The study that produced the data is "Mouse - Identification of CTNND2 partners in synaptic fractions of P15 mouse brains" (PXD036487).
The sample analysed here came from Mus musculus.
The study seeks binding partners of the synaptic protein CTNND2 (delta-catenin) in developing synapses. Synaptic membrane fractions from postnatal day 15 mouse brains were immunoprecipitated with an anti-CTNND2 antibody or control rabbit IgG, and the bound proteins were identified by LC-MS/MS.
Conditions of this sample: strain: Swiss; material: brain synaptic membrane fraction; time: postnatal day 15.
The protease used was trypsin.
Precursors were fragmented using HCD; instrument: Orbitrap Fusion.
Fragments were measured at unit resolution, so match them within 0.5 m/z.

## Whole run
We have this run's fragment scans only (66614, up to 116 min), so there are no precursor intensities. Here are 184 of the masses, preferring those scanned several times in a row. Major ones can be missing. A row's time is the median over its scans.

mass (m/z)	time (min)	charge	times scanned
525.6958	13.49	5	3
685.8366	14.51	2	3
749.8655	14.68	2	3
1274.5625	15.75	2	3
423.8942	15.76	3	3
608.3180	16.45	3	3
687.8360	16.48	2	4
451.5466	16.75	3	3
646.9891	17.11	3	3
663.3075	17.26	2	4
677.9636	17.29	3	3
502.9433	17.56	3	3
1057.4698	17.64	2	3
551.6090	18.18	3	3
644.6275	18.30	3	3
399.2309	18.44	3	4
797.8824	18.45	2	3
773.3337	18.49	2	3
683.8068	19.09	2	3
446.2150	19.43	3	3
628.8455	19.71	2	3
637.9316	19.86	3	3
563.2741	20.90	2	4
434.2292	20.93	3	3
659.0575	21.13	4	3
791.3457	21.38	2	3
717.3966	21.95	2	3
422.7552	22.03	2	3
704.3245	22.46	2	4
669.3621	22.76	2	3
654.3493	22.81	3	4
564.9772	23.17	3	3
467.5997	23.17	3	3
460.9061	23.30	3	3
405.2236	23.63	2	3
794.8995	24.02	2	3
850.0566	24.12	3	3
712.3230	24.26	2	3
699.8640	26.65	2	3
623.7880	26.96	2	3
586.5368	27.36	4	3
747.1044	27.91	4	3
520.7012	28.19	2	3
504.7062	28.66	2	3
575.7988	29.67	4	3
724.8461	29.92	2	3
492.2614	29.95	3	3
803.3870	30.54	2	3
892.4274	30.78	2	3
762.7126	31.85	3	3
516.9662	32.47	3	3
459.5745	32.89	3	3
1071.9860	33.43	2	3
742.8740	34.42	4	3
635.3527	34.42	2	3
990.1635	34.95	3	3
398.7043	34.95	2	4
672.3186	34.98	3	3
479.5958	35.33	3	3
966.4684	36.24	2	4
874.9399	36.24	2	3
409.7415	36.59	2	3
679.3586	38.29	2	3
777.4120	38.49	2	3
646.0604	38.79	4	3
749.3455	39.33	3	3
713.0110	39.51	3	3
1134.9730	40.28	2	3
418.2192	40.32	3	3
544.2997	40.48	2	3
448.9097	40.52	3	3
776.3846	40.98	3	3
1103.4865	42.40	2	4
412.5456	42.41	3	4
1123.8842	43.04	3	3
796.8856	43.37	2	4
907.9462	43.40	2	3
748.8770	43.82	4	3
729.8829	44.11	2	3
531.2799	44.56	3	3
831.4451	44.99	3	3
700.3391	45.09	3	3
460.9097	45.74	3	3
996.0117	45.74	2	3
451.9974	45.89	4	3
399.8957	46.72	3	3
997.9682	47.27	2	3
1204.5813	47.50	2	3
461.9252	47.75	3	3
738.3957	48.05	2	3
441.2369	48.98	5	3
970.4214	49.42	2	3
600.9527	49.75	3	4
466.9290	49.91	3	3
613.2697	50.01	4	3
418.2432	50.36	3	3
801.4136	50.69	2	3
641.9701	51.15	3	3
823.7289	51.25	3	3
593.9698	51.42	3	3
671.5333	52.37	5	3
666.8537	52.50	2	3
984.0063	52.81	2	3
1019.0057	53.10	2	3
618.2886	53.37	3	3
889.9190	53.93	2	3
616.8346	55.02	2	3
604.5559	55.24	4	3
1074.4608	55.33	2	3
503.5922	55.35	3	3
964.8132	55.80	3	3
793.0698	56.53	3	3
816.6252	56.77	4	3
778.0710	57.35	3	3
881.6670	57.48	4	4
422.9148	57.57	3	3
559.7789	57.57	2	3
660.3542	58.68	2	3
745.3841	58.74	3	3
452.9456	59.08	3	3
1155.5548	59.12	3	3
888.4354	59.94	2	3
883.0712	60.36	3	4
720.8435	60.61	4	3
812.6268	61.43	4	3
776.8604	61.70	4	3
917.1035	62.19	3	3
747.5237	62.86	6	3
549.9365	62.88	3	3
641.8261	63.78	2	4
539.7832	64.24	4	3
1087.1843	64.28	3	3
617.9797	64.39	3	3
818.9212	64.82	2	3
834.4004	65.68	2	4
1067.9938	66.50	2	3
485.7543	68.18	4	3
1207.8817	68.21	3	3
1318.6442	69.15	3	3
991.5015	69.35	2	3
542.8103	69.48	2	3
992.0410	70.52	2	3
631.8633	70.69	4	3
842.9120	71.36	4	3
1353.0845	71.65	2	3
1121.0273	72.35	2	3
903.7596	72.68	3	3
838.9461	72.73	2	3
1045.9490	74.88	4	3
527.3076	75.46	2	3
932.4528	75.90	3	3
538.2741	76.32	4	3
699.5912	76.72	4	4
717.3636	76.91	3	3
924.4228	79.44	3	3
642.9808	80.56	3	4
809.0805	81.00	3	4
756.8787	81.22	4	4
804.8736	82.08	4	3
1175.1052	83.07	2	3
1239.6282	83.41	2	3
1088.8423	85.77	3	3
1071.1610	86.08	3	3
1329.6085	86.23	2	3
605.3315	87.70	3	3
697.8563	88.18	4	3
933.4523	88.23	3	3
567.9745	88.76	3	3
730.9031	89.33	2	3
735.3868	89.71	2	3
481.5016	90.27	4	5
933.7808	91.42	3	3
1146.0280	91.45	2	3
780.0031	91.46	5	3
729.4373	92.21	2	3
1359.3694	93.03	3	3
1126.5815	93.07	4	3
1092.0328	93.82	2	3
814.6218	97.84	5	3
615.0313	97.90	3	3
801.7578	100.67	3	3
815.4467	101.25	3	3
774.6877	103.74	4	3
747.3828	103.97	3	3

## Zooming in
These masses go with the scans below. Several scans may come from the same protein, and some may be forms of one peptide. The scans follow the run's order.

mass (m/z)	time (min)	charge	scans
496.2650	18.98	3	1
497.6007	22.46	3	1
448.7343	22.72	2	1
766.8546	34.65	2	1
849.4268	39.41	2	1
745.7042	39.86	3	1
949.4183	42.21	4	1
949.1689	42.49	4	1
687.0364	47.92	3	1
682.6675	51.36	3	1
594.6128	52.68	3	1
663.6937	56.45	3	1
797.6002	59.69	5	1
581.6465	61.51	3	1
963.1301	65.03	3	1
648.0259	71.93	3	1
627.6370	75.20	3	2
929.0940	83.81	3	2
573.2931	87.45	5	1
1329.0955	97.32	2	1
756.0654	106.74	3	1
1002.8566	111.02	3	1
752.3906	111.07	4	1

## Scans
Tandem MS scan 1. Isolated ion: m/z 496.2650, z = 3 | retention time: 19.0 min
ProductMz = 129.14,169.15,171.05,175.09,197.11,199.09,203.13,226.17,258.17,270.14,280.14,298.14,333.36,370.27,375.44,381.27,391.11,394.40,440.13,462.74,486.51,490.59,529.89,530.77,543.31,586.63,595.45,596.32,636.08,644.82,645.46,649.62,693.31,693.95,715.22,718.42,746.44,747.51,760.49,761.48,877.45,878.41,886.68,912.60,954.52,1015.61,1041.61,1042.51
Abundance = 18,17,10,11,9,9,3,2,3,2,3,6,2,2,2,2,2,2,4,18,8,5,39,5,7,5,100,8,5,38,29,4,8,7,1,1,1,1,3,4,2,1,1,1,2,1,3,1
Fragment annotation: 175.09 is y1+; 543.31 is y5+; 486.51 is y9++; 529.89 is y10++; 595.45 is y11++; 644.82 is y12++; 693.31 is y13++; 462.74 is y13+++; 199.09 is b2+; 298.14 is b3+; 954.52 is y9-NH3+; 280.14 is b3-H2O+; 171.05 is a2+
Suggested sequence: TPVMSGSQRPLSAR, 99%
Protein: Erbin (Erbin, Q80TH2)

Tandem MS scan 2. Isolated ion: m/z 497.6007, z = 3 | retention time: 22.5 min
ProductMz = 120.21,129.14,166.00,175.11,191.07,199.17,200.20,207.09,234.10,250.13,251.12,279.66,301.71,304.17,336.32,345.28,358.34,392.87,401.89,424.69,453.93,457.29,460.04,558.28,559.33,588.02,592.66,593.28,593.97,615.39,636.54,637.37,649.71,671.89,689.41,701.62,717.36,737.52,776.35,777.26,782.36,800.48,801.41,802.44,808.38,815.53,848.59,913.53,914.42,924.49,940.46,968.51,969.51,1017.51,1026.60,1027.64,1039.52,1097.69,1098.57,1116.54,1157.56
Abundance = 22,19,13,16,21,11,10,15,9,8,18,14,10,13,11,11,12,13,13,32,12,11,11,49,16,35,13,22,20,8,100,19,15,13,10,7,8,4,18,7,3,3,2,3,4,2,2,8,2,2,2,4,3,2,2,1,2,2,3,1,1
Fragment annotation: 175.11 is y1+; 558.28 is y5+; 279.66 is y5++; 345.28 is y6++; 776.35 is y7+; 913.53 is y8+; 457.29 is y8++; 1026.60 is y9+; 460.04 is y12+++; 251.12 is b2+; 358.34 is b6++; 802.44 is b7+; 401.89 is b7++; 336.32 is y6-H2O++; 392.87 is b7-H2O++; 689.41 is y6+ or y12++; 777.26 is y7+ isotope; 914.42 is y8+ isotope; 1027.64 is y9+ isotope
Suggested sequence: IHTLLHSMPSAQR, 99%
Protein: E3 ubiquitin-protein ligase HECW1 (Hecw1, Q8K4P8)

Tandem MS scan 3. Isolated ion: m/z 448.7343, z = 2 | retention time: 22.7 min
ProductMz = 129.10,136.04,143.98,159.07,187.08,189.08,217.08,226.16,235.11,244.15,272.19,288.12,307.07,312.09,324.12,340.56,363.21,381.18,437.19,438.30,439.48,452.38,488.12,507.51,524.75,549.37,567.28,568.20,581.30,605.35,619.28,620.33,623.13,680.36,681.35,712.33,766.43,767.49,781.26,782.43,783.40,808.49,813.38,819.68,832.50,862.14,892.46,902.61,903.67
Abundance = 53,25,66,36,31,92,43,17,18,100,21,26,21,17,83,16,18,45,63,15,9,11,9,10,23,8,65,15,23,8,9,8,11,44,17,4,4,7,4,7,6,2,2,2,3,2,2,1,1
Fragment annotation: 244.15 is y2+; 381.18 is y3+; 567.28 is y4+; 680.36 is y5+; 217.08 is b2+; 129.10 is y1-H2O+; 226.16 is y2-H2O+; 363.21 is y3-H2O+; 549.37 is y4-H2O+; 312.09 is b3-H2O+; 189.08 is a2+; 159.07 is immonium W; 568.20 is y4+ isotope; 681.35 is y5+ isotope
Suggested sequence: DTLWHPK, 99%
Protein: Erbin (Erbin, Q80TH2)

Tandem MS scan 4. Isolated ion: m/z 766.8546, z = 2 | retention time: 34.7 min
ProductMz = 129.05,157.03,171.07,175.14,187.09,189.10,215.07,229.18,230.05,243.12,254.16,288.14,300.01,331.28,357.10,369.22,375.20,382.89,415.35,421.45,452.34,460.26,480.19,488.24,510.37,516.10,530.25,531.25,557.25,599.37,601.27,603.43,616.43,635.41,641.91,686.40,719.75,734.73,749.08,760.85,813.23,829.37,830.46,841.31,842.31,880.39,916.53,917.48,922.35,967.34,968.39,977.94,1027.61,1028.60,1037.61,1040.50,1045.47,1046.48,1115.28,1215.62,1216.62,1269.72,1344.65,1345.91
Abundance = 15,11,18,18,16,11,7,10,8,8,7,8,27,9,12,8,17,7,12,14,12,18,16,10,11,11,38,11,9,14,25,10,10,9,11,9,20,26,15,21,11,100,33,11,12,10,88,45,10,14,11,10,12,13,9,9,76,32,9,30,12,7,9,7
Fragment annotation: 175.14 is y1+; 530.25 is y5+; 601.27 is y6+; 829.37 is y8+; 415.35 is y8++; 916.53 is y9+; 1045.47 is y10+; 1215.62 is y12+; 1344.65 is y13+; 189.10 is b2+; 375.20 is b4+; 488.24 is b5+; 157.03 is y1-H2O+; 171.07 is b2-H2O+; 357.10 is b4-H2O+; 686.40 is b7-H2O+; 460.26 is a5+; 599.37 is b6-H2O+ or y12-H2O++; 531.25 is y5+ isotope; 830.46 is y8+ isotope; 917.48 is y9+ isotope; 1046.48 is y10+ isotope; 1216.62 is y12+ isotope
Suggested sequence: STEGLESPMAGPSNR, 99%
Protein: E3 ubiquitin-protein ligase HECW1 (Hecw1, Q8K4P8)

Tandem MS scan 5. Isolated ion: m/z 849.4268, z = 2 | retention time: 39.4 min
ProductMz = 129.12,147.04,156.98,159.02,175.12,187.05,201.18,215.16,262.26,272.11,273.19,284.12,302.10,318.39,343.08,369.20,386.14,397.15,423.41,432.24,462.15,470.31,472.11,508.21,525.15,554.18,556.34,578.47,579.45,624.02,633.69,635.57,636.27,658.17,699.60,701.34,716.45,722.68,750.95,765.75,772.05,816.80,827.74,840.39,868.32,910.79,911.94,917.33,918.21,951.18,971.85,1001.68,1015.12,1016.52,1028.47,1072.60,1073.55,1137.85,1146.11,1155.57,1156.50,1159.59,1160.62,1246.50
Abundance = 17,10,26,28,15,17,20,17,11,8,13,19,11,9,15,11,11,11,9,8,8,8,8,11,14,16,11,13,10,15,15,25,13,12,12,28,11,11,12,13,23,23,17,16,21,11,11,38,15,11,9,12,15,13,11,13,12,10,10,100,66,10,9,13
Fragment annotation: 175.12 is y1+; 272.11 is y2+; 343.08 is y3+; 472.11 is y4+; 658.17 is y6+; 1155.57 is y13+; 578.47 is y13++; 215.16 is b2+; 302.10 is b3+; 868.32 is b10+; 284.12 is b3-H2O+; 397.15 is b4-H2O+; 187.05 is a2+; 840.39 is parent-H2O++; 1156.50 is y13+ isotope
Suggested sequence: TLSLQPGGGGTAGEEAPR, 99%
Protein: Adhesion G protein-coupled receptor B2 (Adgrb2, Q8CGM1)

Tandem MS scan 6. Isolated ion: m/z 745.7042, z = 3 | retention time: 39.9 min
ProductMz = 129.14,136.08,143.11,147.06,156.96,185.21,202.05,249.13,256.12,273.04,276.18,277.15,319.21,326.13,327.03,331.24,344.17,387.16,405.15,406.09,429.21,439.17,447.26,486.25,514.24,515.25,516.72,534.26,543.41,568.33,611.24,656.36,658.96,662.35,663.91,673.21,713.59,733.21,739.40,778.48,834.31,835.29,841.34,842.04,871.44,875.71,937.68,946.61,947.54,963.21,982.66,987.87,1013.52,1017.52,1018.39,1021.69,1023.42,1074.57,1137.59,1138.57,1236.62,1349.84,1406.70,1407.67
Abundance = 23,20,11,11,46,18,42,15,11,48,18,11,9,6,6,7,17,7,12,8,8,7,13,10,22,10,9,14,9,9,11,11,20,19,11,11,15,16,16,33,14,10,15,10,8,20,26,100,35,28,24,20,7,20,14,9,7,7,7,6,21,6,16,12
Fragment annotation: 319.21 is y3+; 447.26 is y4+; 534.26 is y5+; 662.35 is y6+; 733.21 is y7+; 834.31 is y8+; 963.21 is y9+; 1236.62 is y12+; 1349.84 is y13+; 1406.70 is y14+; 841.34 is y16++; 946.61 is y18++; 1017.52 is y20++; 202.05 is b2+; 273.04 is b3+; 344.17 is b4+; 987.87 is b20++; 156.96 is y1-H2O+; 429.21 is y4-H2O+; 1074.57 is y10-H2O+; 937.68 is y18-H2O++; 256.12 is b3-NH3+; 326.13 is b4-H2O+; 778.48 is b16-H2O++; 1407.67 is y14+ isotope
Suggested sequence: NSAAPIFKGIGSEETAQSQGSR, 99%
Protein: E3 ubiquitin-protein ligase HECW1 (Hecw1, Q8K4P8)

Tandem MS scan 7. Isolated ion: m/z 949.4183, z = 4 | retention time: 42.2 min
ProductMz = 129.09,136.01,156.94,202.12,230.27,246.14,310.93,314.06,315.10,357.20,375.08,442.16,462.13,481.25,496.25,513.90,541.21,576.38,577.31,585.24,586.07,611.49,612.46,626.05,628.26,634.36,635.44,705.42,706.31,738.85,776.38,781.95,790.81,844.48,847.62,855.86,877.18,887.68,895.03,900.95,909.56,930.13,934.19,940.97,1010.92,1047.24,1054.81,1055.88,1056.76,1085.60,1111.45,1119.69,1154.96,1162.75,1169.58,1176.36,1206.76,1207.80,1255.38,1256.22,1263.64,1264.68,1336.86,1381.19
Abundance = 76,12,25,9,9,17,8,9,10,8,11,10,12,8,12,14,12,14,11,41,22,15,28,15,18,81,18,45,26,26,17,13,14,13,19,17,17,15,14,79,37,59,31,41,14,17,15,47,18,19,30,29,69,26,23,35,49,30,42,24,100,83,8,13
Fragment annotation: 246.14 is y2+; 375.08 is y3+; 634.36 is y6+; 705.42 is y7+; 776.38 is y8+; 877.18 is y17++; 934.19 is y18++; 1119.69 is y21++; 1206.76 is y23++; 1263.64 is y24++; 895.03 is y26+++; 541.21 is b5+; 628.26 is b6+; 1169.58 is b12+; 585.24 is b12++; 1085.60 is b21++; 357.20 is y3-H2O+; 315.10 is b3+ or b6++; 635.44 is y6+ isotope; 706.31 is y7+ isotope
Suggested sequence: DAKPESPSEGNGVNSSENQNQEHAGPVEEAAGAMEAR as its M+1 isotope, 55%; alternatively DAKPESPSEGN[Deamidated]GVNSSENQNQEHAGPVEEAAGAMEAR, 15%; alternatively DAKPESPSEGNGVN[Deamidated]SSENQNQEHAGPVEEAAGAMEAR, 10%
Protein: E3 ubiquitin-protein ligase HECW1 (Hecw1, Q8K4P8), if the peptide is right

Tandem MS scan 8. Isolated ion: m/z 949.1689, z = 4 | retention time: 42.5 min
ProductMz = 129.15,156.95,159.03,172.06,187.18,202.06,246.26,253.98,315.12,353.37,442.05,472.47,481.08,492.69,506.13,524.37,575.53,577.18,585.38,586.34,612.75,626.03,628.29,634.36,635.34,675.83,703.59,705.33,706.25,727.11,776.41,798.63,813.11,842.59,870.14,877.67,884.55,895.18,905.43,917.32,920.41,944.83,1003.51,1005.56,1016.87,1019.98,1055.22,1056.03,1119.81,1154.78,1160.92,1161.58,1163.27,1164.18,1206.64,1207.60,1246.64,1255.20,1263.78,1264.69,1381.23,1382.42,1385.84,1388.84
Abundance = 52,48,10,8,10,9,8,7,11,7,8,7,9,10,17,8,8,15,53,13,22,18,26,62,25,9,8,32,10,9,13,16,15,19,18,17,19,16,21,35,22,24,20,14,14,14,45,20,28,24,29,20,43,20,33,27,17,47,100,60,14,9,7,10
Fragment annotation: 246.26 is y2+; 506.13 is y4+; 253.98 is y4++; 577.18 is y5+; 634.36 is y6+; 705.33 is y7+; 353.37 is y7++; 776.41 is y8+; 905.43 is y9+; 1055.22 is y20++; 703.59 is y20+++; 1119.81 is y21++; 1163.27 is y22++; 1206.64 is y23++; 1263.78 is y24++; 187.18 is b2+; 315.12 is b3+; 628.29 is b6+; 585.38 is b12++; 156.95 is y1-H2O+; 524.37 is b5-NH3+; 159.03 is a2+; 813.11 is y16++ or b23+++; 944.83 is parent-H2O++++; 635.34 is y6+ isotope; 706.25 is y7+ isotope
Suggested sequence: DAKPESPSEGNGVNSSENQNQEHAGPVEEAAGAMEAR, 99%
Protein: E3 ubiquitin-protein ligase HECW1 (Hecw1, Q8K4P8)

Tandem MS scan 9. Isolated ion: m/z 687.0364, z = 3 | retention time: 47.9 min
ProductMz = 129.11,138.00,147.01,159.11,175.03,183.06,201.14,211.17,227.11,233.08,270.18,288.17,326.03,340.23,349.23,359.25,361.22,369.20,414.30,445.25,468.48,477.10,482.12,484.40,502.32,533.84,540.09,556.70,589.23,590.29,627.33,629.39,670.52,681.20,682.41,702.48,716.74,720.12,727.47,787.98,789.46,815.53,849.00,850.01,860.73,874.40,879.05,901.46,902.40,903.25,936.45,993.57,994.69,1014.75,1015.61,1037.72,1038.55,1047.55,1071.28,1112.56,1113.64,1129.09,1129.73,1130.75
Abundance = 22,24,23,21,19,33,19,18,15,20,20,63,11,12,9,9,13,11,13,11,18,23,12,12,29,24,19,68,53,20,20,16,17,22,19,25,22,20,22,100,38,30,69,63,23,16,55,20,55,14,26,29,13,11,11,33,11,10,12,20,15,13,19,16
Fragment annotation: 175.03 is y1+; 445.25 is y5+; 502.32 is y6+; 589.23 is y7+; 702.48 is y8+; 789.46 is y9+; 993.57 is y11+; 902.40 is y18++; 727.47 is b6+; 533.84 is b9++; 670.52 is b12-H2O++; 484.40 is b4+ or y6-H2O+; 936.45 is y10+ or b8-NH3+; 681.20 is parent-H2O+++; 590.29 is y7+ isotope; 994.69 is y11+ isotope
Suggested sequence: VRVEKDPELGFSISGGVGGR, 99%
Protein: Erbin (Erbin, Q80TH2)

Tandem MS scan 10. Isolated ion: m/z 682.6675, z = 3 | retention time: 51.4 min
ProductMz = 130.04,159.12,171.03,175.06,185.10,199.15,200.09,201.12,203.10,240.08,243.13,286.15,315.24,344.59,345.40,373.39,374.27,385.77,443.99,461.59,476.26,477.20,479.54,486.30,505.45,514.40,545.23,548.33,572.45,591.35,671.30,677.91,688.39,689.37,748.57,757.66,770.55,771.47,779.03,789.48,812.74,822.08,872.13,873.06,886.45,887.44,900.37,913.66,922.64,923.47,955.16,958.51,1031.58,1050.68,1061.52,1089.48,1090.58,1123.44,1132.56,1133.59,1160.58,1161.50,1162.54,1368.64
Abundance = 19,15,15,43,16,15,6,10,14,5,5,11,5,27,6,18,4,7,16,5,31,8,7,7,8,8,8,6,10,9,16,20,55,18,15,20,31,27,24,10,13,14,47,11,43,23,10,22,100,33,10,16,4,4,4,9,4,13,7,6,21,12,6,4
Fragment annotation: 175.06 is y1+; 476.26 is y4+; 591.35 is y5+; 688.39 is y6+; 344.59 is y6++; 789.48 is y7+; 886.45 is y8+; 443.99 is y8++; 779.03 is y14++; 872.13 is y15++; 922.64 is y16++; 203.10 is b2+; 958.51 is b8+; 1089.48 is b9+; 1160.58 is b10+; 913.66 is y16-H2O++; 185.10 is b2-H2O+; 286.15 is b3-H2O+; 545.23 is b9++ or y10++; 159.12 is immonium W; 477.20 is y4+ isotope; 689.37 is y6+ isotope; 887.44 is y8+ isotope; 1090.58 is b9+ isotope; 1161.50 is b10+ isotope
Suggested sequence: TTTWQRPSMAPTPDGMIR, 99%
Protein: E3 ubiquitin-protein ligase HECW1 (Hecw1, Q8K4P8)

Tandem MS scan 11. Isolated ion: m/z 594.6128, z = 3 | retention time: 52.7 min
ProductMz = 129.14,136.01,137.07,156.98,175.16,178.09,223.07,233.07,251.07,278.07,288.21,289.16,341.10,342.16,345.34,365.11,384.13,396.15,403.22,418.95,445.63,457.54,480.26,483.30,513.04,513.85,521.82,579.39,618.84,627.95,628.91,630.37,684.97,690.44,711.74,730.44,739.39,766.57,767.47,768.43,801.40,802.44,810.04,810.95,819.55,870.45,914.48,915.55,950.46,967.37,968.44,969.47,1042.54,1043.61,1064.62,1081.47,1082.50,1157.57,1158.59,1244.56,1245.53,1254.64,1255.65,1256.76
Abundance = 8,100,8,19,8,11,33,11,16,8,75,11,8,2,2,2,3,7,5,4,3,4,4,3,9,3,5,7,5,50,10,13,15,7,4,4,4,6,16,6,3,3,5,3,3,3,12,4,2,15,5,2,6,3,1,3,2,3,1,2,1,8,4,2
Fragment annotation: 175.16 is y1+; 288.21 is y2+; 403.22 is y3+; 630.37 is y5+; 767.47 is y6+; 914.48 is y7+; 1042.54 is y8+; 521.82 is y8++; 1157.57 is y9+; 579.39 is y9++; 1254.64 is y10+; 627.95 is y10++; 684.97 is y11++; 766.57 is y12++; 810.04 is y13++; 251.07 is b2+; 690.44 is b11++; 513.04 is y8-H2O++; 618.84 is y10-H2O++; 233.07 is b2-H2O+; 396.15 is b3-H2O+; 223.07 is a2+; 136.01 is immonium Y; 768.43 is y6+ isotope; 915.55 is y7+ isotope; 1043.61 is y8+ isotope; 1158.59 is y9+ isotope; 1255.65 is y10+ isotope
Suggested sequence: YSYNPDQFHNIDIR, 99%
Protein: E3 ubiquitin-protein ligase HECW1 (Hecw1, Q8K4P8)

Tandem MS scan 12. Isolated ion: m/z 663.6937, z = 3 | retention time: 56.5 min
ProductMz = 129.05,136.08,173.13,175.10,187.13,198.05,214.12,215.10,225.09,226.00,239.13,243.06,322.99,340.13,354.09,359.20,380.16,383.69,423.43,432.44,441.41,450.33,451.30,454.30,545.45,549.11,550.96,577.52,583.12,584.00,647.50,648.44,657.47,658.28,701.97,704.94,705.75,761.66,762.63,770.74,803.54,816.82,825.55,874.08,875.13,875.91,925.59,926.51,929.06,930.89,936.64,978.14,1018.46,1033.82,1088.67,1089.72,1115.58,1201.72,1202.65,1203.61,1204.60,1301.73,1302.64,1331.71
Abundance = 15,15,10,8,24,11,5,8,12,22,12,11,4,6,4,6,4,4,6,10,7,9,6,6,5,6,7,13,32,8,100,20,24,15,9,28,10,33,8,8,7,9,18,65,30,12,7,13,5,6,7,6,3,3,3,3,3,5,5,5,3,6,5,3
Fragment annotation: 175.10 is y1+; 432.44 is y7++; 647.50 is y11++; 704.94 is y12++; 761.66 is y13++; 825.55 is y14++; 874.08 is y15++; 583.12 is y15+++; 930.89 is y16++; 243.06 is b2+; 340.13 is b3+; 225.09 is b2-H2O+; 226.00 is b2-NH3+; 450.33 is b4-H2O+; 215.10 is a2+
Suggested sequence: QNPQIDPVSFPPQRLPR, 99%
Protein: Erbin (Erbin, Q80TH2)

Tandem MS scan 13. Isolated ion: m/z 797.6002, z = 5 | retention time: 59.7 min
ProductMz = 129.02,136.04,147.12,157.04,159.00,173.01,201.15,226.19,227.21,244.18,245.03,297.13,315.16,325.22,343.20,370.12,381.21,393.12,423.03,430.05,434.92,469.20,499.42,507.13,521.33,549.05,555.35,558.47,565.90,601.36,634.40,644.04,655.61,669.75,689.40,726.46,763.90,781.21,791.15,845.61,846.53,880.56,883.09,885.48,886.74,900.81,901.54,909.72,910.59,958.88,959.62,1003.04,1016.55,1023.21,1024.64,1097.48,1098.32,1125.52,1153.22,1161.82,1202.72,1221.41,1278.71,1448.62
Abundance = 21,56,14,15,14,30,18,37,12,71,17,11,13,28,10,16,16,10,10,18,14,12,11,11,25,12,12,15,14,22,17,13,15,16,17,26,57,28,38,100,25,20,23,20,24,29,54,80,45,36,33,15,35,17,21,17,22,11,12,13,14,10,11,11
Fragment annotation: 147.12 is y1+; 381.21 is y3+; 1024.64 is y8+; 763.90 is y14++; 845.61 is y15++; 909.72 is y16++; 1097.48 is y19++; 1161.82 is y20++; 343.20 is b4+; 499.42 is b11++; 325.22 is b4-H2O+; 469.20 is b6-H2O+; 226.19 is y2-H2O+ or b3-H2O+; 244.18 is y2+ or b3+; 136.04 is immonium Y; 159.00 is immonium W
Suggested sequence: AATVSGPQSTPHLYGPPQYNVQYSGSATVKDTLWHPK as its M+1 isotope, 85%
Protein: Erbin (Erbin, Q80TH2)

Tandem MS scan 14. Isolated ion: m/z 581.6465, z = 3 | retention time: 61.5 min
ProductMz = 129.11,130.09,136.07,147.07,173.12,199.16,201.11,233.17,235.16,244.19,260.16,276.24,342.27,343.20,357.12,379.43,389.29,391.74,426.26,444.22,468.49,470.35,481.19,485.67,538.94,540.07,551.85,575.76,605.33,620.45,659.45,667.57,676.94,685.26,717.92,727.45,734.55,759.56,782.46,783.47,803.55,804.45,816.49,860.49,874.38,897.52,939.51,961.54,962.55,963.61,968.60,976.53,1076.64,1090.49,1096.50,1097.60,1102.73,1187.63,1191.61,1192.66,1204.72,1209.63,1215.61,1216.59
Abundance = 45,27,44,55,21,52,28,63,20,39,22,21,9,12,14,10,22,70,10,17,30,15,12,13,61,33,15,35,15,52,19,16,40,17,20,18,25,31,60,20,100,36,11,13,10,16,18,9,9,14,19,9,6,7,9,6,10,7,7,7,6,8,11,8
Fragment annotation: 147.07 is y1+; 260.16 is y2+; 782.46 is y6+; 391.74 is y6++; 803.55 is y13++; 235.16 is b2+; 961.54 is b8+; 481.19 is b8++; 1076.64 is b9+; 538.94 is b9++; 620.45 is b10++; 676.94 is b11++; 129.11 is y1-H2O+; 575.76 is parent-H2O+++; 136.07 is immonium Y; 783.47 is y6+ isotope
Suggested sequence: HPSREQLIDYLMLK, 99%
Protein: Erbin (Erbin, Q80TH2)

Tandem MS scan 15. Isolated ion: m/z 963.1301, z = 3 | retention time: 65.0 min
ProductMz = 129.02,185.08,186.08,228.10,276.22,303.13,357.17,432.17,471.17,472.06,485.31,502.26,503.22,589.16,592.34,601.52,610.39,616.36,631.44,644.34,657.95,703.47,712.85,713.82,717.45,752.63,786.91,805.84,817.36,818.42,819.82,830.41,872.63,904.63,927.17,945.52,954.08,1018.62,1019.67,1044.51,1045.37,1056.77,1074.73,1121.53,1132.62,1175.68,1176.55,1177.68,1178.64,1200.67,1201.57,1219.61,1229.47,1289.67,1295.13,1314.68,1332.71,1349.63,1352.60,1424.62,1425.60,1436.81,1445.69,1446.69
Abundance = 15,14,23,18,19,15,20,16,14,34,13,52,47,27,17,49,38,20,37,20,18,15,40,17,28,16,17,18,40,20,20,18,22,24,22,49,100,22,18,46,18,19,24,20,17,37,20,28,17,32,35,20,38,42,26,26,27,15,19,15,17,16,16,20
Fragment annotation: 276.22 is y2+; 502.26 is y4+; 589.16 is y5+; 703.47 is y6+; 817.36 is y7+; 1044.51 is y9+; 1200.67 is y11+; 1314.68 is y12+; 657.95 is y12++; 1018.62 is b8+; 1132.62 is b9+; 1219.61 is b10+; 610.39 is b10++; 1332.71 is b11+; 1445.69 is b12+; 712.85 is y13-H2O++; 1121.53 is y20-H2O++; 1201.57 is b10-H2O+; 228.10 is a2+; 129.02 is y1-H2O+ or b2++; 485.31 is a4+ or y4-NH3+; 818.42 is y7+ isotope; 1045.37 is y9+ isotope
Suggested sequence: VRQEDENFNSLLQNGVNLNNSPEEK, 99%
Protein: Erbin (Erbin, Q80TH2)

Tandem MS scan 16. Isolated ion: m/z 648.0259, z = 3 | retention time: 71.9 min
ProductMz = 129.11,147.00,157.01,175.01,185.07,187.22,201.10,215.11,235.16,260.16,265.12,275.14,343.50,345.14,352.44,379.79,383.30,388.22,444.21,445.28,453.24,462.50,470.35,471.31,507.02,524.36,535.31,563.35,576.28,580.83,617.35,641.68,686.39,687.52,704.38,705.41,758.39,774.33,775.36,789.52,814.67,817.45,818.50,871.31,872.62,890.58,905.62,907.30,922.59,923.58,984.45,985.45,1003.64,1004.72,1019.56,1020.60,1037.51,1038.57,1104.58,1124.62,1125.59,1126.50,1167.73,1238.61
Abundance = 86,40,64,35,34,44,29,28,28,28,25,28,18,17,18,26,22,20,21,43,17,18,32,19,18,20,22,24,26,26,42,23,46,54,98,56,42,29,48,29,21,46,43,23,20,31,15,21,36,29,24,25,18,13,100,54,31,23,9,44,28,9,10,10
Fragment annotation: 147.00 is y1+; 275.14 is y2+; 388.22 is y3+; 445.28 is y4+; 576.28 is y5+; 775.36 is y7+; 922.59 is y8+; 1037.51 is y9+; 1124.62 is y10+; 383.30 is b3+; 470.35 is b4+; 617.35 is b5+; 704.38 is b6+; 817.45 is b7+; 1019.56 is b9+; 758.39 is y7-NH3+; 686.39 is b6-H2O+; 789.52 is a7+; 129.11 is a1+ or y1-H2O+; 444.21 is b8-NH3++ or b8-H2O++; 641.68 is parent-H2O+++; 705.41 is b6+ isotope; 1020.60 is b9+ isotope; 1038.57 is y9+ isotope; 1125.59 is y10+ isotope
Suggested sequence: RLISFSLSDFQAMGLKK as its M+1 isotope, 99%
Protein: E3 ubiquitin-protein ligase HECW1 (Hecw1, Q8K4P8)

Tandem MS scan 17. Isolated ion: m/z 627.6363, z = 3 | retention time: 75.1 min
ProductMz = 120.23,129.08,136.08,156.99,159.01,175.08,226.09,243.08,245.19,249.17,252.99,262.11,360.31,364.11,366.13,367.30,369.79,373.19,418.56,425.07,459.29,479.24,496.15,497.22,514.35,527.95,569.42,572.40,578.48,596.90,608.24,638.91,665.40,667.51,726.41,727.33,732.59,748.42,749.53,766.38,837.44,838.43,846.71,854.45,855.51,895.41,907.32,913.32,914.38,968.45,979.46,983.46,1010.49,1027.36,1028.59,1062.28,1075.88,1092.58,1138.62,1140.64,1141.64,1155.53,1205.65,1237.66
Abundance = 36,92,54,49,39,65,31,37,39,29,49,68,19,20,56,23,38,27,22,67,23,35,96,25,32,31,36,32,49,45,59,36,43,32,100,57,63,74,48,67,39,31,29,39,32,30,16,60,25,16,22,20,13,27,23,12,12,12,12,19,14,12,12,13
Fragment annotation: 175.08 is y1+; 262.11 is y2+; 425.07 is y3+; 496.15 is y4+; 726.41 is y6+; 364.11 is y6++; 854.45 is y7+; 968.45 is y8+; 252.99 is b2+; 366.13 is b3+; 479.24 is b4+; 608.24 is b5+; 665.40 is b6+; 766.38 is b7+; 913.32 is b8+; 1027.36 is b9+; 514.35 is b9++; 1155.53 is b10+; 578.48 is b10++; 156.99 is y1-H2O+; 120.23 is immonium F; 136.08 is immonium Y; 497.22 is y4+ isotope; 727.33 is y6+ isotope; 914.38 is b8+ isotope
Suggested sequence: DHLLEGTFNQVMAYSR, 99%
Protein: E3 ubiquitin-protein ligase HECW1 (Hecw1, Q8K4P8)

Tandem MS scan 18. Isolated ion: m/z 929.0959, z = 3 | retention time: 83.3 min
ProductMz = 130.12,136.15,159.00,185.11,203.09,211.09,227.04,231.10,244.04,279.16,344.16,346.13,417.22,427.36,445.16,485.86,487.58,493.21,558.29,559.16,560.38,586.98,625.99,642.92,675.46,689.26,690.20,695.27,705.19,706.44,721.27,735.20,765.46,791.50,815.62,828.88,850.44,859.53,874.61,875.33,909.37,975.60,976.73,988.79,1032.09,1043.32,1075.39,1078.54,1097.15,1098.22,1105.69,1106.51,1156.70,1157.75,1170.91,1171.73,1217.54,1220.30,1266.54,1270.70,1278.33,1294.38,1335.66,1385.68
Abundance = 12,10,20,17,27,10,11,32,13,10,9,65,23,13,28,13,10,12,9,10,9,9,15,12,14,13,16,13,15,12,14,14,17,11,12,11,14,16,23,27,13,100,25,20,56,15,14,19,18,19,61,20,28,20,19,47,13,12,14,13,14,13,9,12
Fragment annotation: 689.26 is y5+; 875.33 is y6+; 1156.70 is y9+; 1270.70 is y10+; 874.61 is y14++; 975.60 is y16++; 1032.09 is y17++; 1105.69 is y18++; 1170.91 is y19++; 1278.33 is y21++; 231.10 is b2+; 346.13 is b3+; 445.16 is b4+; 815.62 is b14++; 130.12 is y1-NH3+; 558.29 is b5-H2O+; 705.19 is b6-H2O+; 203.09 is a2+; 417.22 is a4+; 695.27 is a6+; 159.00 is immonium W; 1157.75 is y9+ isotope
Suggested sequence: TEDVMFISDNESFNPALWEEQRK, 99%
Protein: Erbin (Erbin, Q80TH2)

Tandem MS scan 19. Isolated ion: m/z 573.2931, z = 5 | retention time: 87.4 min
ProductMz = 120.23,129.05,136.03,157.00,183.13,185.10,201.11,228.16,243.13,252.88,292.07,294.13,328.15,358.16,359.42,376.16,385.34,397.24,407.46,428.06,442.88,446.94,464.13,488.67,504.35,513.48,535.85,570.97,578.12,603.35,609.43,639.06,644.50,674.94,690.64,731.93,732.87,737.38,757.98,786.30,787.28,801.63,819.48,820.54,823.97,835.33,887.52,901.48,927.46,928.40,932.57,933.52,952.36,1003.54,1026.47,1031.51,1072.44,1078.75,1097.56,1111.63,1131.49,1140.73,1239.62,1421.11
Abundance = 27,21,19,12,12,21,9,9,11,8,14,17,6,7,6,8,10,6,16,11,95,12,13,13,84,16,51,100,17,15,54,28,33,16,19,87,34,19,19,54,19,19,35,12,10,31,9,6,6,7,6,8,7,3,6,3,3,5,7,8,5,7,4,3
Fragment annotation: 385.34 is y3+; 442.88 is y7++; 535.85 is y9++; 674.94 is y11++; 731.93 is y12++; 488.67 is y12+++; 292.07 is b2+; 927.46 is b7+; 464.13 is b7++; 1026.47 is b8+; 1140.73 is b9+; 570.97 is b9++; 644.50 is b10++; 757.98 is b12++; 932.57 is b15++; 1239.62 is b20++; 157.00 is y1-H2O+; 1031.51 is b17-H2O++; 609.43 is y10++ or y5-H2O+; 120.23 is immonium F; 136.03 is immonium Y
Suggested sequence: YQHNRDLVNFINMFADTRLELPR, 99%
Protein: E3 ubiquitin-protein ligase HECW1 (Hecw1, Q8K4P8)

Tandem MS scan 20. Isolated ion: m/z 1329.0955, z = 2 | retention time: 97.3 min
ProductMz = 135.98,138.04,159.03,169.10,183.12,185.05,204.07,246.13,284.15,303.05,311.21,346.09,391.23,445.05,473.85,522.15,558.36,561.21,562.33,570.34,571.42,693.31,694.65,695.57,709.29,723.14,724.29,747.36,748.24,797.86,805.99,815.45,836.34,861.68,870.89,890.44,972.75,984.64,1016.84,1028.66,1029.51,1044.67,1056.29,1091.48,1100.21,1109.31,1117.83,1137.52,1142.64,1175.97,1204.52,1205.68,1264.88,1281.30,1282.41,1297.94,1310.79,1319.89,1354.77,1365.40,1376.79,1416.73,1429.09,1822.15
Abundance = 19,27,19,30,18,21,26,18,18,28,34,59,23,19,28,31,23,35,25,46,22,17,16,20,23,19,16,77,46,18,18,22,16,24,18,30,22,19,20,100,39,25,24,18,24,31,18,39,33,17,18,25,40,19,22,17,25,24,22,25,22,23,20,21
Compared with scan 18, the neutral mass is about 128.09 Da lighter. Recurring here: scan 18's b3+ and b4+. Moved by the same mass: scan 18's y5+ to 561.21 (y4+ here), y6+ to 747.36 (y5+ here), y9+ to 1028.66 (y8+ here), y10+ to 1142.64 (y9+ here).
Fragment annotation: 303.05 is y2+; 561.21 is y4+; 747.36 is y5+; 1028.66 is y8+; 1142.64 is y9+; 1376.79 is y11+; 346.09 is b3+; 445.05 is b4+; 723.14 is b6+; 836.34 is b7+; 1281.30 is b11+; 558.36 is b5-H2O+; 1319.89 is parent-H2O++; 159.03 is immonium W; 748.24 is y5+ isotope; 1029.51 is y8+ isotope
Suggested sequence: TEDVMFISDNESFNPALWEEQR, 90%
Protein: Erbin (Erbin, Q80TH2)

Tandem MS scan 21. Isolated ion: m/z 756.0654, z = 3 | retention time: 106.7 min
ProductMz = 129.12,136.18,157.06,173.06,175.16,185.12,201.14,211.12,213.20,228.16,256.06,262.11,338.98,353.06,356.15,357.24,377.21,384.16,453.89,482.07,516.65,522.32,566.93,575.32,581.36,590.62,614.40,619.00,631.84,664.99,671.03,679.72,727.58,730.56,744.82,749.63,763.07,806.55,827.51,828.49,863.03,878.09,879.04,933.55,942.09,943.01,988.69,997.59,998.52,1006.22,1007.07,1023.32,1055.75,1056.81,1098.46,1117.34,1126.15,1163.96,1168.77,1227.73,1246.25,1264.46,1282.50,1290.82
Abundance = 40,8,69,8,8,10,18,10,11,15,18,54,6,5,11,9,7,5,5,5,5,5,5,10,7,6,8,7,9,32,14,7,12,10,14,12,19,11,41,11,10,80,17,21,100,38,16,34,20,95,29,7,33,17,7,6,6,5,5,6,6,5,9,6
Fragment annotation: 175.16 is y1+; 262.11 is y2+; 377.21 is y3+; 575.32 is y5+; 1227.73 is y10+; 614.40 is y10++; 671.03 is y11++; 727.58 is y12++; 763.07 is y13++; 827.51 is y14++; 878.09 is y15++; 942.09 is y16++; 1006.22 is y17++; 1055.75 is y18++; 157.06 is b2+; 256.06 is b3+; 384.16 is b4+; 129.12 is a2+; 228.16 is a3+; 356.15 is a4+; 136.18 is immonium Y
Suggested sequence: GVVQQTEALLRGFYEVVDSR, 99%
Protein: E3 ubiquitin-protein ligase HECW1 (Hecw1, Q8K4P8)

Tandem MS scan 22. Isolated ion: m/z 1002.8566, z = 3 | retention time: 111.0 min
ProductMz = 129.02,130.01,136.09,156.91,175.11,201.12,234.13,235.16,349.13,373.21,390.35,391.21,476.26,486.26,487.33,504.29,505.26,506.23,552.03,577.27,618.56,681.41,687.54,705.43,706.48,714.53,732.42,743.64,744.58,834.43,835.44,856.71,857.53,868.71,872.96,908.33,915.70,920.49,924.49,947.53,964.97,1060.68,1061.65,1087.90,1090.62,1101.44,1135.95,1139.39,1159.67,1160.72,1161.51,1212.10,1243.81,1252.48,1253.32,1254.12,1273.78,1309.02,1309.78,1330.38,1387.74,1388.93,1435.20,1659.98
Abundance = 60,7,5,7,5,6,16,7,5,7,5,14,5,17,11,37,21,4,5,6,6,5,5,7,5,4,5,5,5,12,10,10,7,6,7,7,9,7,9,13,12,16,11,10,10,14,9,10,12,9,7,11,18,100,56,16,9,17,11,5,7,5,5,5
Fragment annotation: 234.13 is y2+; 349.13 is y3+; 175.11 is y3++; 577.27 is y5+; 705.43 is y6+; 834.43 is y7+; 947.53 is y8+; 1060.68 is y9+; 1159.67 is y10+; 1139.39 is y19++; 1252.48 is y21++; 1309.02 is y22++; 872.96 is y22+++; 391.21 is b3+; 504.29 is b4+; 924.49 is b15++; 129.02 is y1-H2O+; 373.21 is b3-H2O+; 486.26 is b4-H2O+; 476.26 is a4+; 915.70 is b15-H2O++ or y23+++; 964.97 is b16-H2O++ or y24+++; 136.09 is immonium Y; 1061.65 is y9+ isotope; 1160.72 is y10+ isotope
Suggested sequence: DFKLPEYDLNIEEQLVLIEKDIDSK, 99%
Protein: Erbin (Erbin, Q80TH2)

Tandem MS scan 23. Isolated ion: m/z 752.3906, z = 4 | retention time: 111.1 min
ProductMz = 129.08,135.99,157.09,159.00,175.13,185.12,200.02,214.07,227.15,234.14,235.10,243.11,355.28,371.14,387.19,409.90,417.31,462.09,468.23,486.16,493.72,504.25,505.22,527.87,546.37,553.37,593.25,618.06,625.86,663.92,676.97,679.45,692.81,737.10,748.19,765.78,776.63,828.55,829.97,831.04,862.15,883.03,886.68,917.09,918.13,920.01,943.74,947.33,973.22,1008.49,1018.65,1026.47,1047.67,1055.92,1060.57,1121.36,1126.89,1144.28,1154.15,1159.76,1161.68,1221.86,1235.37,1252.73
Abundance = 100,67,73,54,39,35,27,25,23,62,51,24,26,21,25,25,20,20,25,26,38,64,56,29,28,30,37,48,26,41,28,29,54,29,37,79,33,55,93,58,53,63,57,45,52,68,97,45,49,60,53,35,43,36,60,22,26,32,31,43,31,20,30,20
The same neutral mass as scan 22, at another charge and at about the same time. Recurring here: scan 22's b4+, y2+, y3++, y9+ and y10+.
Fragment annotation: 234.14 is y2+; 175.13 is y3++; 462.09 is y4+; 1060.57 is y9+; 1159.76 is y10+; 765.78 is y13++; 829.97 is y14++; 886.68 is y15++; 943.74 is y16++; 504.25 is b4+; 1008.49 is b8+; 129.08 is y1-H2O+; 748.19 is parent-H2O++++; 135.99 is immonium Y
Suggested sequence: DFKLPEYDLNIEEQLVLIEKDIDSK, 99%
Protein: Erbin (Erbin, Q80TH2)

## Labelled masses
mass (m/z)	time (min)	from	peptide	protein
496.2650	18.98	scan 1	TPVMSGSQRPLSAR	Erbin
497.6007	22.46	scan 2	IHTLLHSMPSAQR	Hecw1
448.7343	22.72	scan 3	DTLWHPK	Erbin
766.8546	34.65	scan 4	STEGLESPMAGPSNR	Hecw1
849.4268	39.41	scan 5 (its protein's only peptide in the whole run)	TLSLQPGGGGTAGEEAPR	Adgrb2 (rests on one peptide)
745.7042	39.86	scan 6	NSAAPIFKGIGSEETAQSQGSR	Hecw1
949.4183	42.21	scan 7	DAKPESPSEGNGVNSSENQNQEHAGPVEEAAGAMEAR as its M+1 isotope (uncertain)	Hecw1, if the peptide is right
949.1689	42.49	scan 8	DAKPESPSEGNGVNSSENQNQEHAGPVEEAAGAMEAR	Hecw1
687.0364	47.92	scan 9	VRVEKDPELGFSISGGVGGR	Erbin
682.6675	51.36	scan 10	TTTWQRPSMAPTPDGMIR	Hecw1
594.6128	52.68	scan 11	YSYNPDQFHNIDIR	Hecw1
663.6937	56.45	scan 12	QNPQIDPVSFPPQRLPR	Erbin
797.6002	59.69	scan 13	AATVSGPQSTPHLYGPPQYNVQYSGSATVKDTLWHPK as its M+1 isotope	Erbin
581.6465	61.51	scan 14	HPSREQLIDYLMLK	Erbin
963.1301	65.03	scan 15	VRQEDENFNSLLQNGVNLNNSPEEK	Erbin
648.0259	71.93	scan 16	RLISFSLSDFQAMGLKK as its M+1 isotope	Hecw1
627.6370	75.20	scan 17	DHLLEGTFNQVMAYSR	Hecw1
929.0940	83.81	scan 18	TEDVMFISDNESFNPALWEEQRK	Erbin
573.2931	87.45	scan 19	YQHNRDLVNFINMFADTRLELPR	Hecw1
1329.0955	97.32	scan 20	TEDVMFISDNESFNPALWEEQR	Erbin
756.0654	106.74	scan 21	GVVQQTEALLRGFYEVVDSR	Hecw1
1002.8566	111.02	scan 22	DFKLPEYDLNIEEQLVLIEKDIDSK	Erbin
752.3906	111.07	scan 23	DFKLPEYDLNIEEQLVLIEKDIDSK	Erbin

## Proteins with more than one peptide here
- Scans 1, 3, 9, 12, 13, 14, 15, 18, 20, 22 and 23: 10 peptides of Erbin (Erbin, Q80TH2). These scans cover residues 433-455, 692-716, 724-748, 957-1010, 1109-1122, 1274-1287 and 1314-1333 of its 1402 residues.
- Scans 2, 4, 6, 8, 10, 11, 16, 17, 19 and 21: 10 peptides of E3 ubiquitin-protein ligase HECW1 (Hecw1, Q8K4P8). These scans cover residues 41-54, 181-219, 391-427, 564-576, 780-794, 851-868, 998-1020, 1255-1270 and 1449-1468 of its 1604 residues. Scan 7 may belong here too.